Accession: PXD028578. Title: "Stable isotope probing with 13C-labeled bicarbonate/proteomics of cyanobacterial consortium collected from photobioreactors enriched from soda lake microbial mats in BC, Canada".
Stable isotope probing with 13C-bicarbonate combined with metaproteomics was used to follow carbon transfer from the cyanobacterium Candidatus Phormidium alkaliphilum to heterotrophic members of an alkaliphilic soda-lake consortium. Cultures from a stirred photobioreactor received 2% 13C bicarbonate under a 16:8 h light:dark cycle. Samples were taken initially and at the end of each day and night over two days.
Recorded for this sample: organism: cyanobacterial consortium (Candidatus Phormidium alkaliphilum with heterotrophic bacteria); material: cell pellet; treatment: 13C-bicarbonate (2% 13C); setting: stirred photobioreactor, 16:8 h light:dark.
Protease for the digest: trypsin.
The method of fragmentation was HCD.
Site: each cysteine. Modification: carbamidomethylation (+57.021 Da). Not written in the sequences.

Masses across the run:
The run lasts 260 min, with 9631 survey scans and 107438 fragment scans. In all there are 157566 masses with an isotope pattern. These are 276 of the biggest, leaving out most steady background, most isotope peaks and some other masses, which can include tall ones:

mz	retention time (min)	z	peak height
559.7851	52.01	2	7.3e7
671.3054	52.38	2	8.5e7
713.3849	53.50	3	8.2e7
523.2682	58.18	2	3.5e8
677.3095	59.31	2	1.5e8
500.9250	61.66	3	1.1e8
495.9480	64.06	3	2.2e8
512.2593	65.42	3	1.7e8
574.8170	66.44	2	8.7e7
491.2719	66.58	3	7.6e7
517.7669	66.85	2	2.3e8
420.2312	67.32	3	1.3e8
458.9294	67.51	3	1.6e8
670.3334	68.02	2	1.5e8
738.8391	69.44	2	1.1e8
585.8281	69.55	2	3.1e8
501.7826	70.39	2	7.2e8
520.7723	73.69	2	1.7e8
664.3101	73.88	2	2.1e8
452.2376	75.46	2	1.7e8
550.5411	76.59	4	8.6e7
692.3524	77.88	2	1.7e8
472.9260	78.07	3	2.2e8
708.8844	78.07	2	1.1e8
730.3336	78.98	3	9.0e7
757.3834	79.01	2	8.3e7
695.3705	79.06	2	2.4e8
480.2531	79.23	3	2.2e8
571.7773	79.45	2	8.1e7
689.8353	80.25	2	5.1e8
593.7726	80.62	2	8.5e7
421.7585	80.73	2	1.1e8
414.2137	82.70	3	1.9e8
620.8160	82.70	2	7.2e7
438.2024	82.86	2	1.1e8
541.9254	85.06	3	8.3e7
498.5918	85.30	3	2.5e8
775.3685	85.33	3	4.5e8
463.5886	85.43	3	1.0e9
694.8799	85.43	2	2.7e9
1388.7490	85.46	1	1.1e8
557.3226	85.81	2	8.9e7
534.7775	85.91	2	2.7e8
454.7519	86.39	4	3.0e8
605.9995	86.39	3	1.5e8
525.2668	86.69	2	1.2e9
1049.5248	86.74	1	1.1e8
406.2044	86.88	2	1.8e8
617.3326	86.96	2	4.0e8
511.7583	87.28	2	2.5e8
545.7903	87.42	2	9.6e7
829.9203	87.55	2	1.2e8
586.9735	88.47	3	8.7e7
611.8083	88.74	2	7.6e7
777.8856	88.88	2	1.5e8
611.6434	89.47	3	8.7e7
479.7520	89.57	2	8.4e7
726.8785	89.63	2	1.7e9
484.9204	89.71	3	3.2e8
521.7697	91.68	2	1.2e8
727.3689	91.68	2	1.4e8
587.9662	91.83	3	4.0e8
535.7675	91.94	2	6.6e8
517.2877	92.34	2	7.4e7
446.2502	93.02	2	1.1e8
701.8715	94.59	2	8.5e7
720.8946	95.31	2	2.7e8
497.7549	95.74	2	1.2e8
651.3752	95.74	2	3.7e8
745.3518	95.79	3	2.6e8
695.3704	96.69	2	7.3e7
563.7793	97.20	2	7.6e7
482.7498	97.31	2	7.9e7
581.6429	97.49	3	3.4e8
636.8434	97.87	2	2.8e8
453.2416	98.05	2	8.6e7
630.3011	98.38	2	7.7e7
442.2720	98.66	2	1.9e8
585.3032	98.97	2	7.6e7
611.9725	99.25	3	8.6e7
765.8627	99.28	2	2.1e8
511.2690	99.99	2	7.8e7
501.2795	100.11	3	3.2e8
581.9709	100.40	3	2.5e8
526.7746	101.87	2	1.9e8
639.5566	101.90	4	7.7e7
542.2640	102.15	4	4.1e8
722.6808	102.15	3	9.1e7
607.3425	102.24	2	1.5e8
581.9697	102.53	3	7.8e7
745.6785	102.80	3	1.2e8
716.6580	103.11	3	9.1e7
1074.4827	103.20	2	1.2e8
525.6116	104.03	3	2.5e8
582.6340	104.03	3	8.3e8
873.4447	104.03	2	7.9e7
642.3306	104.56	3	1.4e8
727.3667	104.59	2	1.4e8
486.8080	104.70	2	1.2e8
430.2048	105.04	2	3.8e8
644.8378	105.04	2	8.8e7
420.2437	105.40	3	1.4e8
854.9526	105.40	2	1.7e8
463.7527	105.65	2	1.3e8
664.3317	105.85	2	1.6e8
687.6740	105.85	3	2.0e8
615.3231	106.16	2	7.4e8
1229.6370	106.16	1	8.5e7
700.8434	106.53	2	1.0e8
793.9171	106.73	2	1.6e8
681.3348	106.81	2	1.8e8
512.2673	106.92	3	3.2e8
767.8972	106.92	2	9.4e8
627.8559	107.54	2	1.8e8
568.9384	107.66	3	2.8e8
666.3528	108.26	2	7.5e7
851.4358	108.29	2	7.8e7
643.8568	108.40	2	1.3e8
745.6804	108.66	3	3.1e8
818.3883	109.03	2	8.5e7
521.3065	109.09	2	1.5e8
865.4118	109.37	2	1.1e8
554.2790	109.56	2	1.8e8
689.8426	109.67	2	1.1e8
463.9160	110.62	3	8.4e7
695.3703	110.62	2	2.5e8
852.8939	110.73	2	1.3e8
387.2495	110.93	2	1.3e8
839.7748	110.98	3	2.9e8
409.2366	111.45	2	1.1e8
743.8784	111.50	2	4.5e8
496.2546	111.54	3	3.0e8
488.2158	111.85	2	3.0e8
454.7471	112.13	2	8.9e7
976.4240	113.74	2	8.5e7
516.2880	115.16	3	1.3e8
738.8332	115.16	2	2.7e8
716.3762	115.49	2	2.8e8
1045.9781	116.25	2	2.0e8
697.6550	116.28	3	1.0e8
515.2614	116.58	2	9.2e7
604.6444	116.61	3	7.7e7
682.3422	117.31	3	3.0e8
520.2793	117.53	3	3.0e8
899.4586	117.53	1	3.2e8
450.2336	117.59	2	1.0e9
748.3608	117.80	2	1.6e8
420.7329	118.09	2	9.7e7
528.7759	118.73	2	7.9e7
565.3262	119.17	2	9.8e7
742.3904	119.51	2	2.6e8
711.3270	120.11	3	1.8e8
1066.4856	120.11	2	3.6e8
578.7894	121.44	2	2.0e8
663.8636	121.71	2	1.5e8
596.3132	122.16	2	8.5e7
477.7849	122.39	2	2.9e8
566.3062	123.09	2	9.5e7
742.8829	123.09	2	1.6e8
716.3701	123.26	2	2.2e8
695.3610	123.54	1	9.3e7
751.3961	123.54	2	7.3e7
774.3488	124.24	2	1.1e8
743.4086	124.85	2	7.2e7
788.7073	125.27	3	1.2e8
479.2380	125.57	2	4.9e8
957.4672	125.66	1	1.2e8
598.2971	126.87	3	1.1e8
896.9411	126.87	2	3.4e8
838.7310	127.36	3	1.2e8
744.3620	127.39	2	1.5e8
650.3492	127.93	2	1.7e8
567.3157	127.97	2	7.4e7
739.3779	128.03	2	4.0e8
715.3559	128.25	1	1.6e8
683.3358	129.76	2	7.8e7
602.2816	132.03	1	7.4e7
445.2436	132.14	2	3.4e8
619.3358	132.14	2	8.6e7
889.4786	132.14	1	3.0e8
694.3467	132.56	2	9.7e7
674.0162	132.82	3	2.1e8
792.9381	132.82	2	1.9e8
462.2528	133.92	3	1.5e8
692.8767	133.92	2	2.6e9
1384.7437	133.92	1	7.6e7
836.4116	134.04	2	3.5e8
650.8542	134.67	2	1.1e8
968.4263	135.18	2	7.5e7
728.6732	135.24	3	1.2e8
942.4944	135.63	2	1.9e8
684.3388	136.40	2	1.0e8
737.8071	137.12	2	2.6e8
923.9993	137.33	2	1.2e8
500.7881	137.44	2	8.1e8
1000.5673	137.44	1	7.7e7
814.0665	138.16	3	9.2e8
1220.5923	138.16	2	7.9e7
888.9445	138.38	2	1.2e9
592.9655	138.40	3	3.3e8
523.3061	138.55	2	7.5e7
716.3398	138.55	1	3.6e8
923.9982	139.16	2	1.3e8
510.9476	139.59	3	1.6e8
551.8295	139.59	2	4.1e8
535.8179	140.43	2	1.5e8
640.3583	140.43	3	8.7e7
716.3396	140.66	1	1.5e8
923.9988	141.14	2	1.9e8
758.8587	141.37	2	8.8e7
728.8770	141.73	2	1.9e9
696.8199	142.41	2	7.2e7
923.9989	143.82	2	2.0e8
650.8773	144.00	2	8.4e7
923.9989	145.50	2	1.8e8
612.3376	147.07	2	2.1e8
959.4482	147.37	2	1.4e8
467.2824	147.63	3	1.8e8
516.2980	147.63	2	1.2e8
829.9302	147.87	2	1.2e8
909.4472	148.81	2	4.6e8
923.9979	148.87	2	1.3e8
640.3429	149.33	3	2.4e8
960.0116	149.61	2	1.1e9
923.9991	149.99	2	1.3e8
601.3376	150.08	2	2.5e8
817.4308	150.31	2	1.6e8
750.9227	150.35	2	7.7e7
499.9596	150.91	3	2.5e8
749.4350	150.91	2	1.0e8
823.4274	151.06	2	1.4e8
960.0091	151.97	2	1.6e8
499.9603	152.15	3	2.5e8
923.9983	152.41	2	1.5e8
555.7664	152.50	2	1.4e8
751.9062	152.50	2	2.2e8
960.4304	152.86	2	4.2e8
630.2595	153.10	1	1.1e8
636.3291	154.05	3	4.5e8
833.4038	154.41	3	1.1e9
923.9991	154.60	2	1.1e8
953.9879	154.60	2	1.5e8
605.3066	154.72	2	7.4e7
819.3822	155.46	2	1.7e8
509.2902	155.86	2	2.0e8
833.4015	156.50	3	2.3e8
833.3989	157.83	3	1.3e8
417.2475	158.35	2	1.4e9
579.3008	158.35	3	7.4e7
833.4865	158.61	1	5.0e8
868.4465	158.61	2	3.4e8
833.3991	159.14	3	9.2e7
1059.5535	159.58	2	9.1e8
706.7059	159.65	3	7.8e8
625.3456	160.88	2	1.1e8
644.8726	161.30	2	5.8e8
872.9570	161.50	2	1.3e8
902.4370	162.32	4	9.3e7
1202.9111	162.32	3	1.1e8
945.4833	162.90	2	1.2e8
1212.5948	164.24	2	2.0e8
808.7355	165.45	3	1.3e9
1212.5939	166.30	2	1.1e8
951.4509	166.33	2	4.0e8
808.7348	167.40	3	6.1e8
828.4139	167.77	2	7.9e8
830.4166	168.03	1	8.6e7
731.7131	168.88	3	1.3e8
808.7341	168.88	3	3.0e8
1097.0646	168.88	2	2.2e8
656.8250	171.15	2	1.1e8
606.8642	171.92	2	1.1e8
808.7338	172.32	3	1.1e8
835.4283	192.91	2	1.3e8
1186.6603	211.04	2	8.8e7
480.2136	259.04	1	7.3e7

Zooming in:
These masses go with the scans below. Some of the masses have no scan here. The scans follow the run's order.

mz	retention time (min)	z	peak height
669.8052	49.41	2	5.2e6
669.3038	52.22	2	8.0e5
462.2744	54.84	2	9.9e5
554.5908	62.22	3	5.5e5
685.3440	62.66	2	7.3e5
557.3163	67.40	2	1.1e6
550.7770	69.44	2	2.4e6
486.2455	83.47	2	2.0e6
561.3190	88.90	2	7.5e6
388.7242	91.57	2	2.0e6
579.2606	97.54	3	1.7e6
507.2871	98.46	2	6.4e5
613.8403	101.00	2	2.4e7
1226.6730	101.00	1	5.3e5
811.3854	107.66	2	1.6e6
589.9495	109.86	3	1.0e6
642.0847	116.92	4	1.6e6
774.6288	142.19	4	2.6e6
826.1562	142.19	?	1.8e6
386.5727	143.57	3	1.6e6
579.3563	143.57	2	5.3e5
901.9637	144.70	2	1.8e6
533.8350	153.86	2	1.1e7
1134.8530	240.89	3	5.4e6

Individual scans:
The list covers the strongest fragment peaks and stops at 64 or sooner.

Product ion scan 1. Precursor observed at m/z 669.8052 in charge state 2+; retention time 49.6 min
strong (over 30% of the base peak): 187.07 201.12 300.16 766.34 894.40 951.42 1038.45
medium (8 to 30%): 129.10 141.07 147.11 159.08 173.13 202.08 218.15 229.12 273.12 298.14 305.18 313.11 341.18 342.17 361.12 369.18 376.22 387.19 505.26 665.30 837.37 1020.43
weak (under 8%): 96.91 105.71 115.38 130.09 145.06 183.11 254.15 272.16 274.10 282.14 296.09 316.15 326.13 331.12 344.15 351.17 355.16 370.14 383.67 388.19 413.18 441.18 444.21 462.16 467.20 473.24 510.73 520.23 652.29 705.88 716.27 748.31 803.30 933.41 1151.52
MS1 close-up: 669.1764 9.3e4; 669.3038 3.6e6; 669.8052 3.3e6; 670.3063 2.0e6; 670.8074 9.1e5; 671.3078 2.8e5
Call: ADIEWM(ox)EATQK via the M+1 peak (30%); none of these (70%)
Fragment annotation: 129.10 -> y1-H2O, 130.09 -> y1-NH3, 147.11 -> y1, 159.08 -> a2, 187.07 -> b2, 272.16 -> a3, 282.14 -> b3-H2O, 300.16 -> b3, 376.22 -> y3, 510.73 -> y8-H2O^2, 1038.45 -> y8

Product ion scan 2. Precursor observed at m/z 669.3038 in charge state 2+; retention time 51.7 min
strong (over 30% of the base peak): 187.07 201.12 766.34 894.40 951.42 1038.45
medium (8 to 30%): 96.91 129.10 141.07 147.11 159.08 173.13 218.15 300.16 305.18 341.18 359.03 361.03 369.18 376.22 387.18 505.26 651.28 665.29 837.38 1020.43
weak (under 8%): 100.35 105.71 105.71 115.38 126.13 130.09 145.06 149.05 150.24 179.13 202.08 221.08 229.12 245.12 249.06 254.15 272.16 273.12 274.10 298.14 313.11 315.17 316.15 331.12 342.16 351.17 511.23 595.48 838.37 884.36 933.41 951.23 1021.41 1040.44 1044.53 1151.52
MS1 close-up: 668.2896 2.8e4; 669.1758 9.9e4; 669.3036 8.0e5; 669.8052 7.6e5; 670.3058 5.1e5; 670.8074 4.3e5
Call: ADIEWM(ox)EATQK (30%); none of these (70%)
Fragment annotation: 129.10 -> y1-H2O, 130.09 -> y1-NH3, 147.11 -> y1, 159.08 -> a2, 187.07 -> b2, 272.16 -> a3, 300.16 -> b3, 376.22 -> y3, 511.23 -> y8-NH3^2, 1020.43 -> y8-H2O, 1021.41 -> y8-NH3, 1038.45 -> y8, 1151.52 -> y9

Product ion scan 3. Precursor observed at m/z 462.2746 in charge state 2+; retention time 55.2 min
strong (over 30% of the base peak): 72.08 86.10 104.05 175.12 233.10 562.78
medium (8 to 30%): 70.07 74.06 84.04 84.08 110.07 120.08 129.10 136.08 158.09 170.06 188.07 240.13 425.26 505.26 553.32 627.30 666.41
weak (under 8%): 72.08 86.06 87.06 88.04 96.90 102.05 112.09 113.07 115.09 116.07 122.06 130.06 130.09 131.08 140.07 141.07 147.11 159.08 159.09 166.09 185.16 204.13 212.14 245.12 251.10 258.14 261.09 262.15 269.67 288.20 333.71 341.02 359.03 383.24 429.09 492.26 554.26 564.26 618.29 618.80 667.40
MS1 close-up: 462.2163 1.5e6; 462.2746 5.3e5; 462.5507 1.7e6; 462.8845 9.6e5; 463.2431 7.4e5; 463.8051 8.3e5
Call: GTVLQHLR (99%)
Fragment annotation: 72.08 -> imm(V), 74.06 -> imm(T), 84.04 -> imm(Q-NH3), 86.10 -> imm(L/I), 110.07 -> imm(H), 112.09 -> imm(R-NH3), 131.08 -> a2, 141.07 -> b2-H2O, 158.09 -> y1-NH3, 159.08 -> b2, 175.12 -> y1, 240.13 -> b3-H2O, 258.14 -> b3, 288.20 -> y2, 333.71 -> y5^2, 383.24 -> y6^2, 425.26 -> y3, 553.32 -> y4, 666.41 -> y5

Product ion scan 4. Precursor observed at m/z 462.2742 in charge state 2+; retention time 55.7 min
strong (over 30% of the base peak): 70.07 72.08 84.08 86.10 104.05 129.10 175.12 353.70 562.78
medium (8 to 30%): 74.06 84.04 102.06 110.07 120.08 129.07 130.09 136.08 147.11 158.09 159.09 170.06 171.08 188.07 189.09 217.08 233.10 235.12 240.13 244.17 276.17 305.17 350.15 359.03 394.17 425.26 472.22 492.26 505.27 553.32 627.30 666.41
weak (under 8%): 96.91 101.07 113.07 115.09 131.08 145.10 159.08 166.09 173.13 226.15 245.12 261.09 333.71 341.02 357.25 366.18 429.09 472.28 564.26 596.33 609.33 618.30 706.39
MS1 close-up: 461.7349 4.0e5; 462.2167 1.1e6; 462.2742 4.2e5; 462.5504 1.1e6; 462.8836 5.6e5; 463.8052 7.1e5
The same precursor as scan 3. Shared peaks include scan 3's b2, y1, y3, y4, y5 and y5^2.
Call: GTVLQHLR (95%)
Fragment annotation: 72.08 -> imm(V), 74.06 -> imm(T), 84.04 -> imm(Q-NH3), 86.10 -> imm(L/I), 101.07 -> imm(Q), 110.07 -> imm(H), 131.08 -> a2, 158.09 -> y1-NH3, 159.08 -> b2, 175.12 -> y1, 240.13 -> b3-H2O, 333.71 -> y5^2, 425.26 -> y3, 553.32 -> y4, 666.41 -> y5

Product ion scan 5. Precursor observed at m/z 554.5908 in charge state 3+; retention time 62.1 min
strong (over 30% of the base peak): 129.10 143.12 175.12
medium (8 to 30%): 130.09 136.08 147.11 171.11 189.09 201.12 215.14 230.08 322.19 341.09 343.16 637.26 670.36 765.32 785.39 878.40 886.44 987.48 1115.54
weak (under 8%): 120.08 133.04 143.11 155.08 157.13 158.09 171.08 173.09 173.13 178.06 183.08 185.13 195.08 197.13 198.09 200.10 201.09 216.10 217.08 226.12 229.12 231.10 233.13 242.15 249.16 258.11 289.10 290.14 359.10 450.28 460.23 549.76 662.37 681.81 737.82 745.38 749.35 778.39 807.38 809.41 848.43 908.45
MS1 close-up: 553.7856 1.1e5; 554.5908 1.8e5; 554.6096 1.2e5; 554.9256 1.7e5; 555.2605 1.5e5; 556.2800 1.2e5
Call: AVESCQTTDGYKFR (99%)
Fragment annotation: 120.08 -> imm(F), 133.04 -> imm(C(cam)), 136.08 -> imm(Y), 143.12 -> a2, 158.09 -> y1-NH3, 171.11 -> b2, 175.12 -> y1, 189.09 -> ES-CO internal, 201.12 -> VE-CO internal, 217.08 -> ES internal, 229.12 -> VE internal, 289.10 -> CQ internal, 322.19 -> y2, 450.28 -> y3, 549.76 -> y9-NH3^2, 670.36 -> y5, 681.81 -> y11^2, 737.82 -> y12-NH3^2, 785.39 -> y6, 886.44 -> y7, 987.48 -> y8, 1115.54 -> y9

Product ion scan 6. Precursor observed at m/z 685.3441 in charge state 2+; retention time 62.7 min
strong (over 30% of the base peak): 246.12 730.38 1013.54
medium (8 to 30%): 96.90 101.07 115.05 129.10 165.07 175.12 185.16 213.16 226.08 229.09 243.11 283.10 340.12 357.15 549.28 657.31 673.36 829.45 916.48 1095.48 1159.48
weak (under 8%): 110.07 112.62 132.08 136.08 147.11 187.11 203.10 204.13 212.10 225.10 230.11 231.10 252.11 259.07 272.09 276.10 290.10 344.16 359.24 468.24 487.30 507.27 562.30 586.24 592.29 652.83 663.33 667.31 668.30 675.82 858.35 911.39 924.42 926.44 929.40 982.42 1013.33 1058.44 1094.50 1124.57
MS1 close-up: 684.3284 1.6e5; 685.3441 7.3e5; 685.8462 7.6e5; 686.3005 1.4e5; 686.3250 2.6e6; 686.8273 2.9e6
Call: GGNQPSVGGEQALR (99%)
Fragment annotation: 101.07 -> imm(Q), 115.05 -> b2, 175.12 -> y1, 187.11 -> SV internal, 229.09 -> b3, 243.11 -> NQ internal, 340.12 -> b4-NH3, 357.15 -> b4, 359.24 -> y3, 487.30 -> y4, 507.27 -> y10^2, 562.30 -> y11-H2O^2, 673.36 -> y6, 730.38 -> y7, 829.45 -> y8, 916.48 -> y9, 1013.54 -> y10, 1124.57 -> y11-NH3

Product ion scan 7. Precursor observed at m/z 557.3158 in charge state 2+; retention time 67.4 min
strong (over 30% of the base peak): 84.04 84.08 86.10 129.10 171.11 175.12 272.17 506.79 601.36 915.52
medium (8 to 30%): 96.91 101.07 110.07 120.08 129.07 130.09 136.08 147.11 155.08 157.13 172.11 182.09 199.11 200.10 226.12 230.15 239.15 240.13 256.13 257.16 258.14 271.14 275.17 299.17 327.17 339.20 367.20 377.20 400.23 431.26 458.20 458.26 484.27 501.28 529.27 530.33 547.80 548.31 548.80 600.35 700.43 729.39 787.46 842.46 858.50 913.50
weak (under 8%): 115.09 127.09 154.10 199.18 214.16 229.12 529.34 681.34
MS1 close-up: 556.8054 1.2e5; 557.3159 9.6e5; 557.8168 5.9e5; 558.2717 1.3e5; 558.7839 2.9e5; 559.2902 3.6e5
Call: TPGASVAVGVQK (99%)
Fragment annotation: 84.04 -> imm(Q-NH3), 84.08 -> imm(K-NH3), 101.07 -> imm(Q), 129.10 -> y1-H2O, 130.09 -> y1-NH3, 147.11 -> y1, 171.11 -> a2, 199.11 -> b2, 226.12 -> PGA internal, 256.13 -> b3, 257.16 -> y2-H2O, 258.14 -> y2-NH3, 275.17 -> y2, 299.17 -> a4, 327.17 -> b4, 431.26 -> y4, 506.79 -> y11^2, 530.33 -> y5, 548.31 -> parent-H2O^2, 548.80 -> parent-NH3^2, 601.36 -> y6, 700.43 -> y7, 787.46 -> y8, 858.50 -> y9, 915.52 -> y10

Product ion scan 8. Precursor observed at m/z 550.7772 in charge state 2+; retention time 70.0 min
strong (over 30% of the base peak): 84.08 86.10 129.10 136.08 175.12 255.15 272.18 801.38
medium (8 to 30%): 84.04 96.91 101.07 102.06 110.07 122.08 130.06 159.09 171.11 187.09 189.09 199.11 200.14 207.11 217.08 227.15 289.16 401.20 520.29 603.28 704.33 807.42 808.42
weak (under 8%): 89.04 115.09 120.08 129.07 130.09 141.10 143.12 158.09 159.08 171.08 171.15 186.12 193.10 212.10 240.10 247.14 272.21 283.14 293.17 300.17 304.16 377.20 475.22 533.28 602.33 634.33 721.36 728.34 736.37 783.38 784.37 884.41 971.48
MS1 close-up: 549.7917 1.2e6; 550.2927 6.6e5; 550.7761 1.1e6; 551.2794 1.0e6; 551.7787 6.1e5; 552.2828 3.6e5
Call: WIPTQGENR (99%)
Fragment annotation: 84.04 -> imm(E-H2O), 86.10 -> imm(L/I), 101.07 -> imm(Q), 102.06 -> imm(E), 158.09 -> y1-NH3, 159.09 -> imm(W), 175.12 -> y1, 272.18 -> a2, 289.16 -> y2, 300.17 -> b2, 401.20 -> y7^2, 475.22 -> y4, 603.28 -> y5, 704.33 -> y6, 783.38 -> y7-H2O, 801.38 -> y7

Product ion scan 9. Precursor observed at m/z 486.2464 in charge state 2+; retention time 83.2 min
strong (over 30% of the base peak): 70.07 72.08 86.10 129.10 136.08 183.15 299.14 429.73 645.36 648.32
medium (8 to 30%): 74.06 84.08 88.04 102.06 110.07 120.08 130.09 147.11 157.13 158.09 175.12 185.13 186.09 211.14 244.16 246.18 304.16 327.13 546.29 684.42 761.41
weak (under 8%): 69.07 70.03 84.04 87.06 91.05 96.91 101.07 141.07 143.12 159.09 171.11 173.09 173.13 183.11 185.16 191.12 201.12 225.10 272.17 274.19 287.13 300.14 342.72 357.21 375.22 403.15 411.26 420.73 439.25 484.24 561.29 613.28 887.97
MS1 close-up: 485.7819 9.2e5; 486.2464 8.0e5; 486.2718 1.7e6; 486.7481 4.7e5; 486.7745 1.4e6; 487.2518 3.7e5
Call: YYVLEER (95%)
Fragment annotation: 72.08 -> imm(V), 84.04 -> imm(E-H2O), 86.10 -> imm(L/I), 102.06 -> imm(E), 136.08 -> imm(Y), 158.09 -> y1-NH3, 175.12 -> y1, 287.13 -> y2-NH3, 299.14 -> a2, 304.16 -> y2, 327.13 -> b2, 546.29 -> y4, 645.36 -> y5
Probable second peptide in the scan: IPLSADEVK (2+), giving 147.11 -> y1, 211.14 -> b2, 246.18 -> y2, 375.22 -> y3, 411.26 -> b4, 561.29 -> y5, 648.32 -> y6, 761.41 -> y7

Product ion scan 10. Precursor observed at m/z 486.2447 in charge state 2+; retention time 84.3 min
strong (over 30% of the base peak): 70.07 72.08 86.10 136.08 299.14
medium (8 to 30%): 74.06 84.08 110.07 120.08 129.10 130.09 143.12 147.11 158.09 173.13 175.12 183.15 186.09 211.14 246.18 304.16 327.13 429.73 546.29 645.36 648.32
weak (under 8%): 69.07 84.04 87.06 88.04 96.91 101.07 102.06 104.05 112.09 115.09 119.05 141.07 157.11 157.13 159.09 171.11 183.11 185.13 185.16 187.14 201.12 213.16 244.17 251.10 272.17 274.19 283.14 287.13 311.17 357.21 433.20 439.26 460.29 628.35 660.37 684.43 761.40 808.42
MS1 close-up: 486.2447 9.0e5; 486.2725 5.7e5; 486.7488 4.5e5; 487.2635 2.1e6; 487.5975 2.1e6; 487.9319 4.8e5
The same precursor as scan 9. Shared peaks include that scan's b2, y1, y2, y4 and y5.
Call: YYVLEER (99%)
Fragment annotation: 72.08 -> imm(V), 84.04 -> imm(E-H2O), 86.10 -> imm(L/I), 102.06 -> imm(E), 112.09 -> imm(R-NH3), 136.08 -> imm(Y), 157.11 -> y1-H2O, 158.09 -> y1-NH3, 175.12 -> y1, 185.16 -> VL-CO internal, 213.16 -> VL internal, 287.13 -> y2-NH3, 299.14 -> a2, 304.16 -> y2, 327.13 -> b2, 433.20 -> y3, 546.29 -> y4, 645.36 -> y5, 808.42 -> y6

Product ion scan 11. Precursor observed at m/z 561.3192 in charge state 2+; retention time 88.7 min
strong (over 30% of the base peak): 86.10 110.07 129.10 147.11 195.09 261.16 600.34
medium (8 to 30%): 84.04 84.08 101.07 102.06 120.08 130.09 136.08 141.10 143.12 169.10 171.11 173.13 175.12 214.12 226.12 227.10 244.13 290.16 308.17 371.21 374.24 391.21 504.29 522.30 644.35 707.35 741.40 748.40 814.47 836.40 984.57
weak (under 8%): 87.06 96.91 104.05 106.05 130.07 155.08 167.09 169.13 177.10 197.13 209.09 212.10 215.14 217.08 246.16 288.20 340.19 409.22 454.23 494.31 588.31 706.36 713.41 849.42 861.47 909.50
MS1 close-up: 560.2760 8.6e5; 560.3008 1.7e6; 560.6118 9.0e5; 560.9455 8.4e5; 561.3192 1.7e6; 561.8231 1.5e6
Call: HGITLPEINK (99%)
Fragment annotation: 84.04 -> imm(E-H2O), 84.08 -> imm(K-NH3), 86.10 -> imm(L/I), 87.06 -> imm(N), 102.06 -> imm(E), 110.07 -> imm(H), 129.10 -> y1-H2O, 130.09 -> y1-NH3, 143.12 -> GI-CO internal, 147.11 -> y1, 167.09 -> a2, 171.11 -> GI internal, 195.09 -> b2, 197.13 -> IT-H2O internal, 209.09 -> PE-H2O internal, 215.14 -> IT internal, 227.10 -> PE internal, 244.13 -> y2-NH3, 261.16 -> y2, 290.16 -> b3-H2O, 308.17 -> b3, 340.19 -> LPE internal, 374.24 -> y3, 391.21 -> b4-H2O, 409.22 -> b4, 454.23 -> PEIN internal, 494.31 -> a5, 504.29 -> b5-H2O, 522.30 -> b5, 600.34 -> y5, 748.40 -> b7, 814.47 -> y7, 984.57 -> y9

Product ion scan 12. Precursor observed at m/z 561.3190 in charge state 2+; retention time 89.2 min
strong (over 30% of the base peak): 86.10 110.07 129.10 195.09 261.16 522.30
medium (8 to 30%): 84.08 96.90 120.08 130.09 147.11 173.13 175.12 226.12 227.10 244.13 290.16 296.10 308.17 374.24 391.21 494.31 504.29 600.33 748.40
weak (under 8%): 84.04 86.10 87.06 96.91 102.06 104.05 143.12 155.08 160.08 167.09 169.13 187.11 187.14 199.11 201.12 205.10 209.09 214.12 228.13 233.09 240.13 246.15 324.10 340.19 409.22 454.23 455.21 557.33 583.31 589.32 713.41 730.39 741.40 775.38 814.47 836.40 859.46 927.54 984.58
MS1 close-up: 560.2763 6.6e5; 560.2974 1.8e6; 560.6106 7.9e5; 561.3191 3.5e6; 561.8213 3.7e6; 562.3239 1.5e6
Same precursor as scan 11. Shared peaks include scan 11's b5, b7, y1, y2, y3, y5, y7 and y9.
Call: HGITLPEINK (99%)
Fragment annotation: 84.04 -> imm(E-H2O), 84.08 -> imm(K-NH3), 86.10 -> imm(L/I), 87.06 -> imm(N), 102.06 -> imm(E), 110.07 -> imm(H), 129.10 -> y1-H2O, 130.09 -> y1-NH3, 147.11 -> y1, 167.09 -> a2, 195.09 -> b2, 199.11 -> PE-CO internal, 209.09 -> PE-H2O internal, 227.10 -> PE internal, 228.13 -> IN internal, 244.13 -> y2-NH3, 261.16 -> y2, 290.16 -> b3-H2O, 308.17 -> b3, 340.19 -> LPE internal, 374.24 -> y3, 391.21 -> b4-H2O, 409.22 -> b4, 454.23 -> PEIN internal, 494.31 -> a5, 504.29 -> b5-H2O, 522.30 -> b5, 583.31 -> y5-NH3, 600.33 -> y5, 713.41 -> y6, 730.39 -> b7-H2O, 748.40 -> b7, 814.47 -> y7, 927.54 -> y8, 984.58 -> y9

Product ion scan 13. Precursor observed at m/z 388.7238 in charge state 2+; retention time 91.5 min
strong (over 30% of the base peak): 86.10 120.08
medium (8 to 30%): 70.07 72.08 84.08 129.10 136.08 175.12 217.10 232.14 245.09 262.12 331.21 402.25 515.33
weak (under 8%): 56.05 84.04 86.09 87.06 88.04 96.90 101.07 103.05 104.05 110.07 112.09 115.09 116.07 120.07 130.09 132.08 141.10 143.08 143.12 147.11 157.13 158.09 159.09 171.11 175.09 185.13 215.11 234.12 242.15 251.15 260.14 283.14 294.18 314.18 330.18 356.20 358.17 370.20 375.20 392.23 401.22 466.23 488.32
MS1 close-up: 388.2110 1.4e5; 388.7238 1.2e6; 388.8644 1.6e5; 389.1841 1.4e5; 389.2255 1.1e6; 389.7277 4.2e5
Call: FNLAVGR (90%); FNIAVGR (10%)
Mass alone cannot separate the I and L versions.
Fragment annotation (first sequence): 72.08 -> imm(V), 86.10 -> imm(L/I), 87.06 -> imm(N), 112.09 -> imm(R-NH3), 120.08 -> imm(F), 143.12 -> AV-CO internal, 157.13 -> LA-CO internal, 158.09 -> y1-NH3, 171.11 -> AV internal, 175.12 -> y1, 185.13 -> LA internal, 215.11 -> y2-NH3, 232.14 -> y2, 234.12 -> a2, 245.09 -> b2-NH3, 262.12 -> b2, 314.18 -> y3-NH3, 331.21 -> y3, 358.17 -> b3-NH3, 375.20 -> b3, 402.25 -> y4, 515.33 -> y5

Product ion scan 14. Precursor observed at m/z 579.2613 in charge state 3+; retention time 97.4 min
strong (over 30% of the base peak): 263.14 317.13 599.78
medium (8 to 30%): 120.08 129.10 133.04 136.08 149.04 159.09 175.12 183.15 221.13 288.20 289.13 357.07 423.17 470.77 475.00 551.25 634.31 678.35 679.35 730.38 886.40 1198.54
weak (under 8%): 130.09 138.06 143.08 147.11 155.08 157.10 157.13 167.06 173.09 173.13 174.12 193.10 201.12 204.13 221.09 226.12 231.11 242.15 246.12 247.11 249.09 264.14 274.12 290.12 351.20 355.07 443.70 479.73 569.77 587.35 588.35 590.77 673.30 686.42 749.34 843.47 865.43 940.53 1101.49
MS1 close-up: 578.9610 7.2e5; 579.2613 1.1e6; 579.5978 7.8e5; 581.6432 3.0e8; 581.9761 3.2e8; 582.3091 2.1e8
Call: AAM(ox)TFPGGTHDCWIR (99%)
Fragment annotation: 120.08 -> imm(F), 133.04 -> imm(C(cam)), 143.08 -> b2, 159.09 -> imm(W), 175.12 -> y1, 226.12 -> b3-CH4SO, 288.20 -> y2, 290.12 -> b3, 443.70 -> y6^2, 551.25 -> y9^2, 590.77 -> y10-H2O^2, 599.78 -> y10^2, 634.31 -> y4, 673.30 -> y11^2, 749.34 -> b8, 886.40 -> y6, 1101.49 -> y9, 1198.54 -> y10

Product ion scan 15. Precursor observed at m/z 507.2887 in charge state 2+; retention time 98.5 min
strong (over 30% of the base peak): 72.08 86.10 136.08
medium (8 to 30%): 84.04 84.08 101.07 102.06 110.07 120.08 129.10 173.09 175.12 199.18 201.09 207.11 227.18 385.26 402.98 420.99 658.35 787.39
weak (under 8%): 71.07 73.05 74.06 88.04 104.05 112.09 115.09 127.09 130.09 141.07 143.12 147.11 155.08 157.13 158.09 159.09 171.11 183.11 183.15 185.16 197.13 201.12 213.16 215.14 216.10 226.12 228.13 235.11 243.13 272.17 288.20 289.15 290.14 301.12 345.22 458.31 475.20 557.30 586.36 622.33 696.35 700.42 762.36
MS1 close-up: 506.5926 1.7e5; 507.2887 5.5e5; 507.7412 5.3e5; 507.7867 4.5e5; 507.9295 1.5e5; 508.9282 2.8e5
Call: AELNQLGLR (99%)
Fragment annotation: 84.04 -> imm(E-H2O), 86.10 -> imm(L/I), 101.07 -> imm(Q), 102.06 -> imm(E), 112.09 -> imm(R-NH3), 158.09 -> y1-NH3, 173.09 -> a2, 175.12 -> y1, 201.09 -> b2, 288.20 -> y2, 345.22 -> y3, 458.31 -> y4, 586.36 -> y5, 700.42 -> y6

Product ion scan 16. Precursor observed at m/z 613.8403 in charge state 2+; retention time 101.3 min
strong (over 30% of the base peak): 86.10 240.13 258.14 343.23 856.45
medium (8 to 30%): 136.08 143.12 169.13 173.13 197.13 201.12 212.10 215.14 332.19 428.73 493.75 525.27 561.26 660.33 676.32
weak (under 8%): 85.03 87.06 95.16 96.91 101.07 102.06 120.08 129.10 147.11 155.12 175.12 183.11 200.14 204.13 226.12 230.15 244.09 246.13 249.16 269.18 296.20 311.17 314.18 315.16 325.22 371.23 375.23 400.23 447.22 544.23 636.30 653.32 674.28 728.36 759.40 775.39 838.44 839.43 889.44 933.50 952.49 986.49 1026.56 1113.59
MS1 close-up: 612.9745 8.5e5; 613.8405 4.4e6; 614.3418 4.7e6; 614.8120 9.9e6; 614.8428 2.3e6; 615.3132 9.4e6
Call: ISGLPVVNDQGK (99%)
Fragment annotation: 86.10 -> imm(L/I), 87.06 -> imm(N), 101.07 -> imm(Q), 129.10 -> y1-H2O, 147.11 -> y1, 169.13 -> PV-CO internal, 173.13 -> a2, 183.11 -> b2-H2O, 197.13 -> PV internal, 201.12 -> b2, 204.13 -> y2, 230.15 -> a3, 240.13 -> b3-H2O, 244.09 -> DQ internal, 258.14 -> b3, 296.20 -> PVV internal, 314.18 -> y3-H2O, 315.16 -> y3-NH3, 332.19 -> y3, 343.23 -> a4, 371.23 -> b4, 428.73 -> y8^2, 447.22 -> y4, 525.27 -> PVVND internal, 544.23 -> y5-NH3, 561.26 -> y5, 653.32 -> PVVNDQ internal, 660.33 -> y6, 759.40 -> y7, 838.44 -> y8-H2O, 839.43 -> y8-NH3, 856.45 -> y8, 1026.56 -> y10, 1113.59 -> y11
Probable second peptide in the scan: EIPNVGEDSLR (2+), giving 175.12 -> y1, 375.23 -> y3, 676.32 -> y6, 775.39 -> y7, 889.44 -> y8, 986.49 -> y9

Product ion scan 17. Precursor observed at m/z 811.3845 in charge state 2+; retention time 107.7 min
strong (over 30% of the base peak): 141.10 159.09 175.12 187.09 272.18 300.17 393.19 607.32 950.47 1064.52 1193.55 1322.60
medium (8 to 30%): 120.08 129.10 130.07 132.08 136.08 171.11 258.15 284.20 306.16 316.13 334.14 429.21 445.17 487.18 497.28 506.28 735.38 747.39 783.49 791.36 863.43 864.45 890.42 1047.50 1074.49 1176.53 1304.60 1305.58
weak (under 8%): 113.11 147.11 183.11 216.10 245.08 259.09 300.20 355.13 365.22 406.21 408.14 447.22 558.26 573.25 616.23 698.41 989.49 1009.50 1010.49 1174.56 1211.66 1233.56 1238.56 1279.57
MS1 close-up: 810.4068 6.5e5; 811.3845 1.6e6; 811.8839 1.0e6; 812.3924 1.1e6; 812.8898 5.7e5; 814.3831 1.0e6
Call: LWEENSQQTISMR (99%)
Fragment annotation: 159.09 -> imm(W), 175.12 -> y1, 216.10 -> SQ internal, 259.09 -> EE internal, 272.18 -> a2, 300.17 -> b2, 306.16 -> y2, 316.13 -> WE internal, 393.19 -> y3, 429.21 -> b3, 445.17 -> WEE internal, 506.28 -> y4, 558.26 -> b4, 607.32 -> y5, 735.38 -> y6, 863.43 -> y7, 950.47 -> y8, 1064.52 -> y9, 1176.53 -> y10-NH3, 1193.55 -> y10, 1305.58 -> y11-NH3, 1322.60 -> y11

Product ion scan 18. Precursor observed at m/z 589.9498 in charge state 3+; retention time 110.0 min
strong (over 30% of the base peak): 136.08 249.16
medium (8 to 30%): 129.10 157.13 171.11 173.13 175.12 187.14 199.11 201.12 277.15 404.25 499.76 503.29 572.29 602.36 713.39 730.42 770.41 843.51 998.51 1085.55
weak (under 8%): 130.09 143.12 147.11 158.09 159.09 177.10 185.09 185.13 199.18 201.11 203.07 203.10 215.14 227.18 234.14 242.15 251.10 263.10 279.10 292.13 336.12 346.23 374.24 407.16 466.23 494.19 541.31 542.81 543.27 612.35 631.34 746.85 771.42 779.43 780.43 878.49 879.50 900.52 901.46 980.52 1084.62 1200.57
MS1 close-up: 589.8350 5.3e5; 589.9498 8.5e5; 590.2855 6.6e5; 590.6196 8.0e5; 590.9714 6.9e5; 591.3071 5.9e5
Call: YLSGFDSPMGTAHGLSK (99%)
Fragment annotation: 129.10 -> y1-H2O, 130.09 -> y1-NH3, 136.08 -> imm(Y), 143.12 -> GL-CO internal, 147.11 -> y1, 171.11 -> GL internal, 173.13 -> LS-CO internal, 185.09 -> SP internal, 201.12 -> LS internal, 203.07 -> DS internal, 234.14 -> y2, 249.16 -> a2, 263.10 -> FD internal, 277.15 -> b2, 292.13 -> SGF internal, 404.25 -> y4, 407.16 -> SGFD internal, 499.76 -> y10^2, 541.31 -> y5, 543.27 -> y11^2, 612.35 -> y6, 713.39 -> y7, 770.41 -> y8, 901.46 -> y9, 998.51 -> y10, 1085.55 -> y11, 1200.57 -> y12

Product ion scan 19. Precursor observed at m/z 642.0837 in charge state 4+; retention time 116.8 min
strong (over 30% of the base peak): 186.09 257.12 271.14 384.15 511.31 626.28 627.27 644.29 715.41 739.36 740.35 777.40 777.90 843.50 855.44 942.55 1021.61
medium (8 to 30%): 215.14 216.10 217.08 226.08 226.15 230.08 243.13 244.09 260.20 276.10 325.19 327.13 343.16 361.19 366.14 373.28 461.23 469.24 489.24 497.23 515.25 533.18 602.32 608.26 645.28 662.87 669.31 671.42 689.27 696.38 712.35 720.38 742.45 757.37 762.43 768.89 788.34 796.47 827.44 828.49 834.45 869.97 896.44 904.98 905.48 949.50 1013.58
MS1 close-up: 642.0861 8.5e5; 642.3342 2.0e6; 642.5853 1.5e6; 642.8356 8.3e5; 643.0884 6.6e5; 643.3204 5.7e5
Call: E(me)NSGLEIVGVNDTSDPKTNAHLLK (25%); none of these (75%)
Fragment annotation: 186.09 -> NA internal, 215.14 -> LE-CO internal, 216.10 -> TN internal, 217.08 -> DT internal, 226.15 -> PK internal, 230.08 -> ND internal, 243.13 -> LE internal, 260.20 -> y2, 271.14 -> GVN internal, 327.13 -> b3-H2O, 373.28 -> y3, 384.15 -> b4-H2O, 497.23 -> b5-H2O, 511.31 -> y9^2, 515.25 -> b5, 626.28 -> b6-H2O, 627.27 -> b6-NH3, 644.29 -> b6, 662.87 -> y12^2, 720.38 -> y13^2, 739.36 -> b7-H2O, 740.35 -> b7-NH3, 757.37 -> b7, 768.89 -> y14-NH3^2, 777.40 -> y14^2, 777.90 -> y14^2 isotope, 796.47 -> y7, 855.44 -> y16^2, 896.44 -> b9-NH3, 904.98 -> y17^2, 905.48 -> y17^2 isotope, 1021.61 -> y9

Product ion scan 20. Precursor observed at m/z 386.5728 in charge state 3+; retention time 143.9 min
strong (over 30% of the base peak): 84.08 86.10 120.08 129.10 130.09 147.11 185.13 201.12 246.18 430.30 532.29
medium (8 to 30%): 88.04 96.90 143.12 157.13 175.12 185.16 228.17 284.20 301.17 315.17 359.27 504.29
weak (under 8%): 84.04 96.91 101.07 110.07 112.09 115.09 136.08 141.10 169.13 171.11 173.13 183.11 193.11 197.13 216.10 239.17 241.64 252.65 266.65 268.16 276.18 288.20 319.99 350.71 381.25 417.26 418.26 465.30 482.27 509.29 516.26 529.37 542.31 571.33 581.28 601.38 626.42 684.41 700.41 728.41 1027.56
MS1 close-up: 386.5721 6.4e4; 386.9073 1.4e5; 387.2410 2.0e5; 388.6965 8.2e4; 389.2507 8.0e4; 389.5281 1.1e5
Call: DIRFPVALVK (99%)
Fragment annotation: 84.08 -> imm(K-NH3), 86.10 -> imm(L/I), 88.04 -> a1, 112.09 -> imm(R-NH3), 120.08 -> imm(F), 129.10 -> y1-H2O, 130.09 -> y1-NH3, 143.12 -> VA-CO internal, 147.11 -> y1, 157.13 -> AL-CO internal, 169.13 -> PV-CO internal, 171.11 -> VA internal, 185.13 -> AL internal, 193.11 -> b3^2, 197.13 -> PV internal, 201.12 -> a2, 228.17 -> y2-H2O, 246.18 -> y2, 266.65 -> b4^2, 268.16 -> PVA internal, 284.20 -> VAL internal, 315.17 -> b5^2, 359.27 -> y3, 381.25 -> PVAL internal, 417.26 -> IRF internal, 430.30 -> y4, 465.30 -> y8^2, 504.29 -> a4, 529.37 -> y5, 532.29 -> b4, 626.42 -> y6, 700.41 -> a6, 728.41 -> b6

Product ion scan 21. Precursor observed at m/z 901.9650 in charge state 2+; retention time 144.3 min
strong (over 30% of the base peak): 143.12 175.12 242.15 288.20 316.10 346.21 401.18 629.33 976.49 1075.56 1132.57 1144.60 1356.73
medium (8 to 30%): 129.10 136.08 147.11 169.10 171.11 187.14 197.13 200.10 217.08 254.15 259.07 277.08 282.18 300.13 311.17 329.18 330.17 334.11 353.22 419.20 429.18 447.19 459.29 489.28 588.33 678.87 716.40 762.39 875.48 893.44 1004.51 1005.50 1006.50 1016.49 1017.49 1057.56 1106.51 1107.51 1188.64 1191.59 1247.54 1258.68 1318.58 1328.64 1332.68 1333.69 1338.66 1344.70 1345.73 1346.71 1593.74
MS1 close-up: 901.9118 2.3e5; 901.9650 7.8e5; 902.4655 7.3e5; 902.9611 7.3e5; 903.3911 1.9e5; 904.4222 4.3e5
Call: EM(ox)GIPAIVGCGNATGVLK (90%)
Fragment annotation: 129.10 -> y1-H2O, 147.11 -> y1, 259.07 -> b2-H2O, 277.08 -> b2, 282.18 -> IPA internal, 316.10 -> b3-H2O, 329.18 -> ATGV internal, 334.11 -> b3, 419.20 -> a4, 429.18 -> b4-H2O, 447.19 -> b4, 678.87 -> y14^2, 893.44 -> parent-NH3^2, 976.49 -> y10, 1075.56 -> y11, 1188.64 -> y12, 1356.73 -> y14

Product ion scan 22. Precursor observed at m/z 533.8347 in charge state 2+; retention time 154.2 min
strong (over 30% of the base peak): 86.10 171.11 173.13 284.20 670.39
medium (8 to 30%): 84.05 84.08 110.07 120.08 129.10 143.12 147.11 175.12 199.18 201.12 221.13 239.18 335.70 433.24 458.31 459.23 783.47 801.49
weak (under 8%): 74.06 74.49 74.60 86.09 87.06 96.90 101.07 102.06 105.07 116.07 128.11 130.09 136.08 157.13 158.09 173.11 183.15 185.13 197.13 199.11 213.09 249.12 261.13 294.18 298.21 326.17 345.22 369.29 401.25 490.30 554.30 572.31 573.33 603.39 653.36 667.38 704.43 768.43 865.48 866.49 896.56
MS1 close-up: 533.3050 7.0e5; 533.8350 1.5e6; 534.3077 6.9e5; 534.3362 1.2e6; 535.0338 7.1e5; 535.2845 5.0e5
Call: VALIPDIVAR (99%)
Fragment annotation: 86.10 -> imm(L/I), 143.12 -> a2, 157.13 -> AL-CO internal, 158.09 -> y1-NH3, 171.11 -> b2, 175.12 -> y1, 185.13 -> AL internal, 213.09 -> PD internal, 284.20 -> b3, 298.21 -> ALI internal, 326.17 -> IPD internal, 335.70 -> y6^2, 345.22 -> y3, 458.31 -> y4, 573.33 -> y5, 653.36 -> y6-NH3, 670.39 -> y6, 704.43 -> b7-H2O, 783.47 -> y7, 896.56 -> y8
Probable second peptide in the scan: SIPTLM(ox)IFK (2+), giving 147.11 -> y1, 201.12 -> b2, 294.18 -> y2, 554.30 -> y4, 667.38 -> y5, 768.43 -> y6, 865.48 -> y7

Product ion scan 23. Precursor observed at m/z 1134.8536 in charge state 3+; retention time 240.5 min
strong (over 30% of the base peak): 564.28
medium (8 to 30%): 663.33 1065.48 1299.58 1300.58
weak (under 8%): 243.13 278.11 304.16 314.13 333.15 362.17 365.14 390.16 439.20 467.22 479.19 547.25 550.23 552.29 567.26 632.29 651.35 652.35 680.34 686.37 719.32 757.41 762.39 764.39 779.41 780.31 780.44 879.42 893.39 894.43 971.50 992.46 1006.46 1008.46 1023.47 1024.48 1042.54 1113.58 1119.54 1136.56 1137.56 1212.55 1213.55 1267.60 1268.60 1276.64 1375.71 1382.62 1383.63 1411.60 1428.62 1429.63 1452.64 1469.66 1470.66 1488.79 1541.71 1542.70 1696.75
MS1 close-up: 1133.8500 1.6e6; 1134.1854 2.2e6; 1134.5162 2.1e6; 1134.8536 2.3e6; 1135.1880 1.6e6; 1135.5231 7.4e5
Call: unidentified

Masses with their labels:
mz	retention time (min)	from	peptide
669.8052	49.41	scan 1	ADIEWM(ox)EATQK via the M+1 peak (only a guess)
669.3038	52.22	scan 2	ADIEWM(ox)EATQK (only a guess)
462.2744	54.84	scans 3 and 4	GTVLQHLR
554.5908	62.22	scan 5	AVESCQTTDGYKFR
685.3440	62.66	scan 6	GGNQPSVGGEQALR
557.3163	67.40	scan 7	TPGASVAVGVQK
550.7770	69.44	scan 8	WIPTQGENR
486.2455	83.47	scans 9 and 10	YYVLEER
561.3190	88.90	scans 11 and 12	HGITLPEINK
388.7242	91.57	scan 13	FNLAVGR
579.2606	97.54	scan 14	AAM(ox)TFPGGTHDCWIR
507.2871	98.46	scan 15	AELNQLGLR
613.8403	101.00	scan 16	ISGLPVVNDQGK
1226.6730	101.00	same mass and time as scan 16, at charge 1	ISGLPVVNDQGK
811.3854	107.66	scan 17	LWEENSQQTISMR
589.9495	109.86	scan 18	YLSGFDSPMGTAHGLSK
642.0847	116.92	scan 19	E(me)NSGLEIVGVNDTSDPKTNAHLLK (only a guess)
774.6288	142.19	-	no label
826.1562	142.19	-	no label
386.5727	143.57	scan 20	DIRFPVALVK
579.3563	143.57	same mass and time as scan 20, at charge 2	DIRFPVALVK
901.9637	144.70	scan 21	EM(ox)GIPAIVGCGNATGVLK
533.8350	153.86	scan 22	VALIPDIVAR
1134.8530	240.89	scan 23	no label